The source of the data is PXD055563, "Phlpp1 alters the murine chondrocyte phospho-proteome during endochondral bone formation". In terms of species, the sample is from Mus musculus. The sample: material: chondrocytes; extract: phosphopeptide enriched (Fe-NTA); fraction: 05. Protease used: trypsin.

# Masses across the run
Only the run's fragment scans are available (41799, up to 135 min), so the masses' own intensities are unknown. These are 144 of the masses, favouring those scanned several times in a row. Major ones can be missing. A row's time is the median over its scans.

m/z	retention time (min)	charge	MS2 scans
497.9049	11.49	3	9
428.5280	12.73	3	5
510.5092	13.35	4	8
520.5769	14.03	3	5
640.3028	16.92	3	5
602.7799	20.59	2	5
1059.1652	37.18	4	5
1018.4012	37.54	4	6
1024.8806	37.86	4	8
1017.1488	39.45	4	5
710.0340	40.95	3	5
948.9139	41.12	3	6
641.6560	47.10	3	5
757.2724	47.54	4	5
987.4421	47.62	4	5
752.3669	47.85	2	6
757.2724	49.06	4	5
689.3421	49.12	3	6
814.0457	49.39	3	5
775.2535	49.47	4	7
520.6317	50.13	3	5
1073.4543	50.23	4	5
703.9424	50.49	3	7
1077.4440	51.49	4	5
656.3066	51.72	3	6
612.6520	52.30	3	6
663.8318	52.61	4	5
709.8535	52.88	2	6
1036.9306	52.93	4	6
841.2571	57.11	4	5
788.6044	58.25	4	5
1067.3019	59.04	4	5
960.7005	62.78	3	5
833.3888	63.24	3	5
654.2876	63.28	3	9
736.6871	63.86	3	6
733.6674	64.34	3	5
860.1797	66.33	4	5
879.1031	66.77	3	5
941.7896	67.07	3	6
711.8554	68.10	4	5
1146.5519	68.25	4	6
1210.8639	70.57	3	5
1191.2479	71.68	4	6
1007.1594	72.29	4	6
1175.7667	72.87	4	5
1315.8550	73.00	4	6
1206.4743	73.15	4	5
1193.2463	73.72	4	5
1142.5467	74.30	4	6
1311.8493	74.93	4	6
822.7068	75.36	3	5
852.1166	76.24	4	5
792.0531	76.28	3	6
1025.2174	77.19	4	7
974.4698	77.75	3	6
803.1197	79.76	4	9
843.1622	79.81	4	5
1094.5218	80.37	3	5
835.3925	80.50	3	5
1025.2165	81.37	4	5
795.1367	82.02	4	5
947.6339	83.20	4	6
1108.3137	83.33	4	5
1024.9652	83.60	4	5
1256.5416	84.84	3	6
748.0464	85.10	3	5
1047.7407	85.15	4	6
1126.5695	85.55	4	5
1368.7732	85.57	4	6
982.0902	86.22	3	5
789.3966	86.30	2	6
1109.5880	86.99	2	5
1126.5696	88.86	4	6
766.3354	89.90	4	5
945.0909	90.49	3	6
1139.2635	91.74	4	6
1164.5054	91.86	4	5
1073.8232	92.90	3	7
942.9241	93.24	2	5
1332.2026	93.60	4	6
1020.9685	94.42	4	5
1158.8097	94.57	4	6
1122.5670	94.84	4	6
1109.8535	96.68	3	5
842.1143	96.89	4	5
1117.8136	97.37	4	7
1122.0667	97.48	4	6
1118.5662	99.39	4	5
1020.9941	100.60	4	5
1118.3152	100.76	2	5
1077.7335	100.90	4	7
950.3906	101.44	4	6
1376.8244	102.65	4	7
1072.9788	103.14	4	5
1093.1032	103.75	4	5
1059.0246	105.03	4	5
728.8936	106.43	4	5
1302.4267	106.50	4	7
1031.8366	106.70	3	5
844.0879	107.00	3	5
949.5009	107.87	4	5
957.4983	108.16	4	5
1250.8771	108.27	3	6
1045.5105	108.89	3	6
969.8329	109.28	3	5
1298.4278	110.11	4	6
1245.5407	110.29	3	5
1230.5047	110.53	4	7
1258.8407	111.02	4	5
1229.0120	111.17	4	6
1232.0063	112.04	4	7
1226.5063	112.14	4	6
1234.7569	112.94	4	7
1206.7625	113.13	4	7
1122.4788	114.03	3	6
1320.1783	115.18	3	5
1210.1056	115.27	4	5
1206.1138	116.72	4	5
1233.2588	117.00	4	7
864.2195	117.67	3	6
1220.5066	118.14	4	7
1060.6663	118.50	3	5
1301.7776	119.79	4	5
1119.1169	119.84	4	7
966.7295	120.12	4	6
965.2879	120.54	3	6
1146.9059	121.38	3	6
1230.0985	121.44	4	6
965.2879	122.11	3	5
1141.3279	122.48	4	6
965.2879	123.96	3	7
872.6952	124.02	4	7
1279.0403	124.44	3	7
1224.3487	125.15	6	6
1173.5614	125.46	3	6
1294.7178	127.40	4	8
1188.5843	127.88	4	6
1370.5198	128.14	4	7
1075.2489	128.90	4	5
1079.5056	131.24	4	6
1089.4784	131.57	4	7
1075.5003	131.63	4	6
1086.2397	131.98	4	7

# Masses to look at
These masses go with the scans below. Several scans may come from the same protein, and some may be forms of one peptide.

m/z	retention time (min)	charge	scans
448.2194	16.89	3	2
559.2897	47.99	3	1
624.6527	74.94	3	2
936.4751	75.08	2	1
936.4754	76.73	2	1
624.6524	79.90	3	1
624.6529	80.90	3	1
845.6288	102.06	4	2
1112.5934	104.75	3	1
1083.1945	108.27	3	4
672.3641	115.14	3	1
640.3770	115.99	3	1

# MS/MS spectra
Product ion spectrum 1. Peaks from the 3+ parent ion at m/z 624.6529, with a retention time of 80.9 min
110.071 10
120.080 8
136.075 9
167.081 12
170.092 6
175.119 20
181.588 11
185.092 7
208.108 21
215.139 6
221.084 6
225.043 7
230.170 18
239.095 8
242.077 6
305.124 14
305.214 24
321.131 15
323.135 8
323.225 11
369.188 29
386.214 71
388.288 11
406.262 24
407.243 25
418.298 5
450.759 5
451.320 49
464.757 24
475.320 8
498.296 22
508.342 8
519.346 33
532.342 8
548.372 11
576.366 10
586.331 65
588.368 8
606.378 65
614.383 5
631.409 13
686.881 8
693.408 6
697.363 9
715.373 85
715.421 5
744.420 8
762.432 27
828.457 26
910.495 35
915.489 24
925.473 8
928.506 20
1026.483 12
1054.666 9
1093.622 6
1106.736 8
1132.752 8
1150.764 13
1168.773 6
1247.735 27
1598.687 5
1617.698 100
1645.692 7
Suggested sequence: (+304.21)-TISSS(+79.97)PSIESLPGGR - 98%
Protein: TBC1 domain family member 5 (Tbc1d5, Q80XQ2)
Fragment matches: [(167.08, "internal PS-18"), (175.12, "y1"), (185.09, "internal PS"), (305.21, "whole tag"), (369.19, "y4-17"), (386.21, "y4"), (406.26, "b1"), (519.35, "b2"), (586.33, "y6"), (588.37, "b3-18"), (606.38, "b3"), (693.41, "b4"), (697.36, "y7-18"), (715.37, "y7"), (762.43, "b5-98"), (828.46, "y8"), (915.49, "y9"), (1026.48, "b7-18")]

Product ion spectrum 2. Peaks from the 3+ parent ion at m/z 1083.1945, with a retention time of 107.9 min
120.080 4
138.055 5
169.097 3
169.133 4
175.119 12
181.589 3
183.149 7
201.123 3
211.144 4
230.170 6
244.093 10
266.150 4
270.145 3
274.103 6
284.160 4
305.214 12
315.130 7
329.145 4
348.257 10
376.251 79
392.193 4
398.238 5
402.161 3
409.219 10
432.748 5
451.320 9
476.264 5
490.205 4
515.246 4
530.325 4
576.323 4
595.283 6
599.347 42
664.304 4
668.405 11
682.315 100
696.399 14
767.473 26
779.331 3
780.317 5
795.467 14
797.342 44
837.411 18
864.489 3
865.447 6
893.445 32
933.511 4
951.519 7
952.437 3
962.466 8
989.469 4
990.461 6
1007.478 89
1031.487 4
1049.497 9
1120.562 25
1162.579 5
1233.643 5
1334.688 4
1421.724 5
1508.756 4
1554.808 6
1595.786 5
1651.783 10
Suggested sequence: (+304.21)-APGSPVS(+79.97)SLSADQASSSTLLPLN(+0.98)SGEFSR - 90%
Protein: Tether containing UBX domain for GLUT4 (Aspscr1, Q8VBT9)
Fragment matches: [(120.08, "imm(F)"), (175.12, "y1"), (183.15, "internal LP-28"), (201.12, "internal SL"), (211.14, "internal LP"), (244.09, "internal DQ"), (266.15, "internal SPV-18"), (274.10, "internal SAD"), (284.16, "internal SPV"), (305.21, "whole tag"), (315.13, "internal ADQ"), (348.26, "a1"), (376.25, "b1"), (392.19, "y3-17"), (402.16, "internal SADQ"), (409.22, "y3"), (530.33, "b3"), (595.28, "y5"), (599.35, "b4-18"), (664.30, "y6-18"), (682.32, "y6"), (696.40, "b5-18"), (779.33, "y7-18"), (780.32, "y7-17"), (795.47, "b6-18"), (797.34, "y7"), (962.47, "b7-18"), (989.47, "y9-18"), (990.46, "y9-17"), (1007.48, "y9"), (1049.50, "b8-18"), (1120.56, "y10"), (1162.58, "b9-18"), (1233.64, "y11"), (1334.69, "y12"), (1421.72, "y13"), (1508.76, "y14"), (1554.81, "b14-98"), (1595.79, "y15")]

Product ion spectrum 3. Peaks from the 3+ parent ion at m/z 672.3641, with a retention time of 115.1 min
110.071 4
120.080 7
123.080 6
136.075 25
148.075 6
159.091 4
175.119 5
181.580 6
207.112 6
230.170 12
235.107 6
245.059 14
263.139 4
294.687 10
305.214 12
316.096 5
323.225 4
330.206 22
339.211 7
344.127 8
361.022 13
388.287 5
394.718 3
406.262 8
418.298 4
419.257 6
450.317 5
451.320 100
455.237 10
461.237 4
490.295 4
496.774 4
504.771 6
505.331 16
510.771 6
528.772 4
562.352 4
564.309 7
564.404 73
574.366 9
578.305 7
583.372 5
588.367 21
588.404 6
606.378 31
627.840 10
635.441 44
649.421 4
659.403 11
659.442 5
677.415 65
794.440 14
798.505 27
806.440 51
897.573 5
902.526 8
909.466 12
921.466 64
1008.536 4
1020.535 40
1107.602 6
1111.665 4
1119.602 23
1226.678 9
Suggested sequence: (+304.21)-TVT(+79.97)AM(+15.99)DVVYALK(+304.21) - 99%
Protein: Histone H4 (H4c1, P62806)
Fragment matches: [(136.08, "imm(Y)"), (207.11, "internal YA-28"), (235.11, "internal YA"), (263.14, "internal VY"), (305.21, "whole tag"), (406.26, "b1"), (451.32, "y1"), (505.33, "b2"), (564.40, "y2"), (588.37, "b3-98"), (635.44, "y3"), (659.40, "b4-98"), (798.51, "y4"), (806.44, "b5-98"), (897.57, "y5"), (921.47, "b6-98"), (1020.54, "b7-98"), (1111.67, "y7"), (1119.60, "b8-98")]

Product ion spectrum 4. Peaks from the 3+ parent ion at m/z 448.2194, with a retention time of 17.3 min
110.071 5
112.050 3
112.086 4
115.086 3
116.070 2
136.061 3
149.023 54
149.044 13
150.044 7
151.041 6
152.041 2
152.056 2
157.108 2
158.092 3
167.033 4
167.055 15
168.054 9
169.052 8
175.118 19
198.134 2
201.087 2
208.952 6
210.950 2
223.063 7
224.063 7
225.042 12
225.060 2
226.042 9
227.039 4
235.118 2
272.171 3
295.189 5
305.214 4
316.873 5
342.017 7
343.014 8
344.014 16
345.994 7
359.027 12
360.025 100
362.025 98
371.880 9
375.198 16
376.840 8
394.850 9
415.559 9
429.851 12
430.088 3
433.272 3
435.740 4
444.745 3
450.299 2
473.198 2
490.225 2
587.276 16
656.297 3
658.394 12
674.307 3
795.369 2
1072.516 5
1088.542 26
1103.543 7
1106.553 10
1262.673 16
Suggested sequence: (+304.21)-QRS(+79.97)PDAER - 90%
Protein: Protein FAM118A (Fam118a, Q91YN1)
Fragment matches: [(112.09, "imm(R-17)"), (157.11, "y1-18"), (158.09, "y1-17"), (175.12, "y1"), (295.19, "b2^2"), (305.21, "whole tag"), (375.20, "y3"), (415.56, "precursor-98^3"), (433.27, "b1"), (435.74, "b5-98^2"), (473.20, "y4-17"), (490.23, "y4"), (587.28, "y5"), (656.30, "y6-98"), (658.39, "b3-98")]

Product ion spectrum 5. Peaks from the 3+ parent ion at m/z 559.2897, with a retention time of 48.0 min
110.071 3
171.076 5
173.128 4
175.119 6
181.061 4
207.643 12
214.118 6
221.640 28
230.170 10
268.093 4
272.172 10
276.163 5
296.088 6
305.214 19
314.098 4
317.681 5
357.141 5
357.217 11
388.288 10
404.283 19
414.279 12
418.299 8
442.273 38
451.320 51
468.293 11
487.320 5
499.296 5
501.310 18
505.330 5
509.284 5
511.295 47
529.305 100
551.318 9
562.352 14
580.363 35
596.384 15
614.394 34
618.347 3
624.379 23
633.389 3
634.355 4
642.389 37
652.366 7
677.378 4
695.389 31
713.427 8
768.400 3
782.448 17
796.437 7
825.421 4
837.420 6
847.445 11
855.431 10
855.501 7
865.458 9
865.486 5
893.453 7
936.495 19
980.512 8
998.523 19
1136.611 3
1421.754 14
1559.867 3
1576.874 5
Suggested sequence: (+304.21)-HSLAS(+79.97)TDEK(+304.21) - 98%
Protein: Prolow-density lipoprotein receptor-related protein 1 (Lrp1, Q91ZX7)
Fragment matches: [(110.07, "imm(H)"), (221.64, "b1^2"), (305.21, "whole tag"), (357.22, "b4^2"), (414.28, "a1"), (442.27, "b1"), (451.32, "y1"), (501.31, "a2"), (511.30, "b2-18"), (529.31, "b2"), (562.35, "y2-18"), (580.36, "y2"), (614.39, "a3"), (624.38, "b3-18"), (642.39, "b3"), (677.38, "y3-18"), (695.39, "y3"), (713.43, "b4"), (782.45, "b5-98"), (796.44, "y4"), (865.46, "y5-98"), (936.50, "y6-98"), (998.52, "b7-98"), (1136.61, "y8-98")]

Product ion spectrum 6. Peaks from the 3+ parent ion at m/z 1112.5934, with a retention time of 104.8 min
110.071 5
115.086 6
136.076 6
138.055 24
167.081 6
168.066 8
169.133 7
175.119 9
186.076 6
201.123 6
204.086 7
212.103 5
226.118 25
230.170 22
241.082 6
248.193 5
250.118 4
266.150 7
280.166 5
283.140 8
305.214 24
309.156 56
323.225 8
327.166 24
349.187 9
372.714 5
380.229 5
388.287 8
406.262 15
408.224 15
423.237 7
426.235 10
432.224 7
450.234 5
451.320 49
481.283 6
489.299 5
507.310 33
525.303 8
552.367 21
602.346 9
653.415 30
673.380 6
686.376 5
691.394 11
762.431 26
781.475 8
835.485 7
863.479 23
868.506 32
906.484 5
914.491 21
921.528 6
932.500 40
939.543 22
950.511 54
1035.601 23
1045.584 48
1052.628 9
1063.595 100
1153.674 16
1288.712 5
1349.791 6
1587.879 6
Suggested sequence: (+304.21)-TTPSATSLPQTVVMTS(+79.97)PVTLASQTTK(+304.21) - 55%; else (+304.21)-TTPSATSLPQT(+79.97)VVMTSPVTLASQTTK(+304.21) - 35%; else (+304.21)-TTPSATSLPQTVVMT(+79.97)SPVTLASQTTK(+304.21) - 5%
Protein: Cyclic AMP-dependent transcription factor ATF-1 (Atf1, P81269)
Fragment matches under the best match: [(201.12, "internal SL"), (226.12, "internal PQ"), (305.21, "whole tag"), (309.16, "internal PQT-18"), (327.17, "internal PQT"), (406.26, "b1"), (426.24, "internal SLPQ"), (451.32, "y1"), (489.30, "b2-18"), (507.31, "b2"), (525.30, "internal PQTVV"), (552.37, "y2"), (653.42, "y3"), (673.38, "b4-18"), (691.39, "b4"), (762.43, "b5"), (781.48, "y4"), (835.49, "a6"), (863.48, "b6"), (868.51, "y5"), (921.53, "y6-18"), (932.50, "b7-18"), (939.54, "y6"), (950.51, "b7"), (1035.60, "y7-17"), (1045.58, "b8-18"), (1052.63, "y7"), (1063.60, "b8"), (1153.67, "y8"), (1288.71, "b10"), (1349.79, "y10"), (1587.88, "b13")]

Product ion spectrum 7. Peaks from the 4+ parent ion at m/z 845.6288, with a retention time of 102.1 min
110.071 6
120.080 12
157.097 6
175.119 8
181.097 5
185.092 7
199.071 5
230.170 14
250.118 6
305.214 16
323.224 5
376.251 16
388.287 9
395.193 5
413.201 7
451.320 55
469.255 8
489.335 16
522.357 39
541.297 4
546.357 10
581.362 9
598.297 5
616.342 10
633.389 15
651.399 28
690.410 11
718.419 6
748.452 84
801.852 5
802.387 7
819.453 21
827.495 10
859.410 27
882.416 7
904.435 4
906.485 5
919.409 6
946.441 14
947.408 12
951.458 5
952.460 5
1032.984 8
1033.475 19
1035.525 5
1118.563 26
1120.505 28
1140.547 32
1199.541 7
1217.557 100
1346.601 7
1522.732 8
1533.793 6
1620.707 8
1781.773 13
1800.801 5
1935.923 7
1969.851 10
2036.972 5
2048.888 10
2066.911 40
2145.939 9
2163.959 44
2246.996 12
Suggested sequence: none found

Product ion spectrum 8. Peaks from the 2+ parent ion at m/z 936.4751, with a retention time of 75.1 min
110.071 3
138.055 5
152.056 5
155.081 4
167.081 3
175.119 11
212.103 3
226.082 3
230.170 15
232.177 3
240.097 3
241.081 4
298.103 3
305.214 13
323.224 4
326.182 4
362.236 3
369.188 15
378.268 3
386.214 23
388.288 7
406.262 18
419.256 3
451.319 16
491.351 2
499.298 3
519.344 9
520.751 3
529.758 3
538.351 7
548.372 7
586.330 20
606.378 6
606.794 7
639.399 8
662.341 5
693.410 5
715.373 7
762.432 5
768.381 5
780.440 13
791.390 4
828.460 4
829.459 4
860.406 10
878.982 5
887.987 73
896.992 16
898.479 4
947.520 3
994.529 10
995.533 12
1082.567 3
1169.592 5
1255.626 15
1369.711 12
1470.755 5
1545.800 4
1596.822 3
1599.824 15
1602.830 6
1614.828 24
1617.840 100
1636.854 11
Same neutral mass as scan 1, in a different charge state, but 6 min earlier. A modification may sit on another residue here, which would move the fragments between the two sites. Shared peaks include scan 1's b2, b3, b4, y1, y4, y6, y7 and y8.
Suggested sequence: (+304.21)-TISSSPS(+79.97)IESLPGGR - 65%; else (+304.21)-TISSS(+79.97)PSIESLPGGR - 30%
Protein: TBC1 domain family member 5 (Tbc1d5, Q80XQ2)
Fragment matches under the best match: [(175.12, "y1"), (212.10, "internal PGG"), (305.21, "whole tag"), (369.19, "y4-17"), (378.27, "a1"), (386.21, "y4"), (406.26, "b1"), (491.35, "a2"), (499.30, "y5"), (519.34, "b2"), (586.33, "y6"), (606.38, "b3"), (693.41, "b4"), (715.37, "y7"), (762.43, "b5-18"), (780.44, "b5"), (828.46, "y8"), (994.53, "y10-98"), (1255.63, "y13-98")]

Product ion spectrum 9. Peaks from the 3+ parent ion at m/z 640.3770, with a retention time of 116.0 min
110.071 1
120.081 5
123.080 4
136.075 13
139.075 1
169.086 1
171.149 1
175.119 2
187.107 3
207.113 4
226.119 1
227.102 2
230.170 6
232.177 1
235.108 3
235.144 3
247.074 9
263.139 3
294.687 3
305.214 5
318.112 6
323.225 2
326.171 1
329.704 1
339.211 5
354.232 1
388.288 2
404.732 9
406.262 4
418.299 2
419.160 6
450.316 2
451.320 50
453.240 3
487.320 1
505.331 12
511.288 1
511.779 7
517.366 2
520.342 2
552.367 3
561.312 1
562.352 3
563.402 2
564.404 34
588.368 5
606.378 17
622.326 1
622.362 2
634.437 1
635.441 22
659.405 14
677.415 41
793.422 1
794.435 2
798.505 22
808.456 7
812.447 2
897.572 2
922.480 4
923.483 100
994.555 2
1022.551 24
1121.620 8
Relative to scan 3, this peptide measures about 95.96 Da lighter. Shared peaks include scan 3's b1, b2, y1, y2, y3, y4 and y5.
Suggested sequence: (+304.21)-TVTAMDVVYALK(+304.21) - 99%
Protein: Histone H4 (H4c1, P62806)
Fragment matches: [(136.08, "imm(Y)"), (207.11, "internal YA-28"), (235.11, "internal YA"), (235.14, "internal VY-28"), (247.07, "internal MD"), (263.14, "internal VY"), (305.21, "whole tag"), (318.11, "internal AMD"), (406.26, "b1"), (419.16, "internal TAMD"), (451.32, "y1"), (487.32, "b2-18"), (505.33, "b2"), (564.40, "y2"), (588.37, "b3-18"), (606.38, "b3"), (635.44, "y3"), (659.41, "b4-18"), (677.42, "b4"), (798.51, "y4"), (808.46, "b5"), (897.57, "y5"), (923.48, "b6"), (994.56, "a7"), (1022.55, "b7"), (1121.62, "b8")]

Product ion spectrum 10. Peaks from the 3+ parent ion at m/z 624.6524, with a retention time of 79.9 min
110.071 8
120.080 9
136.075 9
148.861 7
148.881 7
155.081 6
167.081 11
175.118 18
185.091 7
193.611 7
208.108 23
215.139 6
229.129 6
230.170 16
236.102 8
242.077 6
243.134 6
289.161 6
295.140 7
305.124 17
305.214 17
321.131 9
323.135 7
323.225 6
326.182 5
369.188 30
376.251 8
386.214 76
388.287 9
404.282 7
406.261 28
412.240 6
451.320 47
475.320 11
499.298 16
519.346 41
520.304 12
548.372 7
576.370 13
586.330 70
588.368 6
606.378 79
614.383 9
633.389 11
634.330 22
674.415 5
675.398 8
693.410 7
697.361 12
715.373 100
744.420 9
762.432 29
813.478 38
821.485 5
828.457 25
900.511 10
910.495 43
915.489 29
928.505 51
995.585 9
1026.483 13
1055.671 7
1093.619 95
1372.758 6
The same precursor as scan 1. Shared peaks include scan 1's b3, b4, y1, y4, y6, y7, y8 and y9.
Suggested sequence: (+304.21)-TISSS(+79.97)PSIESLPGGR - 98%
Protein: TBC1 domain family member 5 (Tbc1d5, Q80XQ2)
Fragment matches: [(155.08, "internal PG"), (167.08, "internal PS-18"), (175.12, "y1"), (185.09, "internal PS"), (193.61, "y4^2"), (215.14, "internal IE-28"), (243.13, "internal IE"), (289.16, "y3"), (305.21, "whole tag"), (369.19, "y4-17"), (386.21, "y4"), (406.26, "b1"), (499.30, "y5"), (519.35, "b2"), (586.33, "y6"), (588.37, "b3-18"), (606.38, "b3"), (675.40, "b4-18"), (693.41, "b4"), (697.36, "y7-18"), (715.37, "y7"), (762.43, "b5-98"), (828.46, "y8"), (915.49, "y9"), (1026.48, "b7-18")]

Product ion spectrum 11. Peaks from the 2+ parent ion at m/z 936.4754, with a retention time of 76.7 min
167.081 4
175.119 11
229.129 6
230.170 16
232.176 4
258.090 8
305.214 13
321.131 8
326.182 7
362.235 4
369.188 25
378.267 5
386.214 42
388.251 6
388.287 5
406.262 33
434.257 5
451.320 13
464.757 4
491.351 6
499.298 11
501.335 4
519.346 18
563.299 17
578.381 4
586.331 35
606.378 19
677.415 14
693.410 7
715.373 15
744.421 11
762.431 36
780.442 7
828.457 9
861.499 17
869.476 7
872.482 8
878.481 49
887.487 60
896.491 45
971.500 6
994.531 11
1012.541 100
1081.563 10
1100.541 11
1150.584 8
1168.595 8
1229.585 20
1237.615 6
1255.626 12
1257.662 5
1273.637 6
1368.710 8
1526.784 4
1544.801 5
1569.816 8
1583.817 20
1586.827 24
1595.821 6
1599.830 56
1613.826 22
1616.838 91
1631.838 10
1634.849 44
The same neutral mass as scan 1, at another charge, but 4 min earlier. Recurring here: scan 1's b2, b3, b4, y1, y4, y6, y7 and y8.
Suggested sequence: (+304.21)-TISSS(+79.97)PSIESLPGGR - 95%
Protein: TBC1 domain family member 5 (Tbc1d5, Q80XQ2)
Fragment matches: [(175.12, "y1"), (305.21, "whole tag"), (369.19, "y4-17"), (378.27, "a1"), (386.21, "y4"), (406.26, "b1"), (491.35, "a2"), (499.30, "y5"), (501.34, "b2-18"), (519.35, "b2"), (578.38, "a3"), (586.33, "y6"), (606.38, "b3"), (693.41, "b4"), (715.37, "y7"), (762.43, "b5-98"), (828.46, "y8"), (887.49, "precursor-98^2"), (994.53, "y10-18"), (1012.54, "y10"), (1081.56, "y11-98"), (1168.60, "y12-98"), (1255.63, "y13-98"), (1368.71, "y14-98")]

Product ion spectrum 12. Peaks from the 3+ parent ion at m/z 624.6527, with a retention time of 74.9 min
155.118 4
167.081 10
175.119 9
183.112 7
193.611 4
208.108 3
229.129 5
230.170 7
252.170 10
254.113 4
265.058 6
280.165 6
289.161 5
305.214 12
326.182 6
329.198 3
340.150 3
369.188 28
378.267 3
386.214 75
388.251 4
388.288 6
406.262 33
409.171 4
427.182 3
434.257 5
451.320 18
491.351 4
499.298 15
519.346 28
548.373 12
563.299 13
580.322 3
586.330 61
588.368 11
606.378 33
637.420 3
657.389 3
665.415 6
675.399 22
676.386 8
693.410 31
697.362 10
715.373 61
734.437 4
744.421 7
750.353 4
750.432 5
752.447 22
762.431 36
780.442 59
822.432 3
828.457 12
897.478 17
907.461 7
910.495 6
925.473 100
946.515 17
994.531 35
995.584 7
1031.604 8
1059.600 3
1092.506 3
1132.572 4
Same neutral mass as scan 11, in a different charge state, but 2 min earlier. A modification may sit on another residue here, which would move the fragments between the two sites. The peaks in common include scan 11's b3, b4, y1, y4, y5, y6, y7 and y8.
Suggested sequence: (+304.21)-TISSSPS(+79.97)IESLPGGR - 99%
Protein: TBC1 domain family member 5 (Tbc1d5, Q80XQ2)
Fragment matches: [(175.12, "y1"), (193.61, "y4^2"), (265.06, "internal PS(+79.97)"), (289.16, "y3"), (305.21, "whole tag"), (369.19, "y4-17"), (378.27, "a1"), (386.21, "y4"), (406.26, "b1"), (491.35, "a2"), (499.30, "y5"), (519.35, "b2"), (586.33, "y6"), (588.37, "b3-18"), (606.38, "b3"), (665.42, "a4"), (675.40, "b4-18"), (693.41, "b4"), (697.36, "y7-18"), (715.37, "y7"), (752.45, "a5"), (762.43, "b5-18"), (780.44, "b5"), (828.46, "y8"), (897.48, "y9-98"), (946.52, "b7-98"), (994.53, "y10-98"), (1059.60, "b8-98"), (1092.51, "y10")]

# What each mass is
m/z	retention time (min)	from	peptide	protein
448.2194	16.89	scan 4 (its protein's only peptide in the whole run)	(+304.21)-QRS(+79.97)PDAER	Fam118a (rests on one peptide)
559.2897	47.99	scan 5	(+304.21)-HSLAS(+79.97)TDEK(+304.21)	Lrp1
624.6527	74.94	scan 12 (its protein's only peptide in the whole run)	(+304.21)-TISSSPS(+79.97)IESLPGGR	Tbc1d5 (rests on one peptide)
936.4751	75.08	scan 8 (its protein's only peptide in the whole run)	(+304.21)-TISSSPS(+79.97)IESLPGGR (site uncertain)	Tbc1d5 (rests on one peptide)
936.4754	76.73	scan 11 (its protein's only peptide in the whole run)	(+304.21)-TISSS(+79.97)PSIESLPGGR	Tbc1d5 (rests on one peptide)
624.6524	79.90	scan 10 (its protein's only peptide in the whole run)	(+304.21)-TISSS(+79.97)PSIESLPGGR	Tbc1d5 (rests on one peptide)
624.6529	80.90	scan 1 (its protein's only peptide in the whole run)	(+304.21)-TISSS(+79.97)PSIESLPGGR	Tbc1d5 (rests on one peptide)
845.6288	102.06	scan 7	no label	-
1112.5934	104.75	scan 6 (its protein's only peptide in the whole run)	(+304.21)-TTPSATSLPQTVVMTS(+79.97)PVTLASQTTK(+304.21) (site uncertain)	Atf1 (rests on one peptide)
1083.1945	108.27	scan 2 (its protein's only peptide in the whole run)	(+304.21)-APGSPVS(+79.97)SLSADQASSSTLLPLN(+0.98)SGEFSR	Aspscr1 (rests on one peptide)
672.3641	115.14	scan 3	(+304.21)-TVT(+79.97)AM(+15.99)DVVYALK(+304.21)	H4c1
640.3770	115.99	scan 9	(+304.21)-TVTAMDVVYALK(+304.21)	H4c1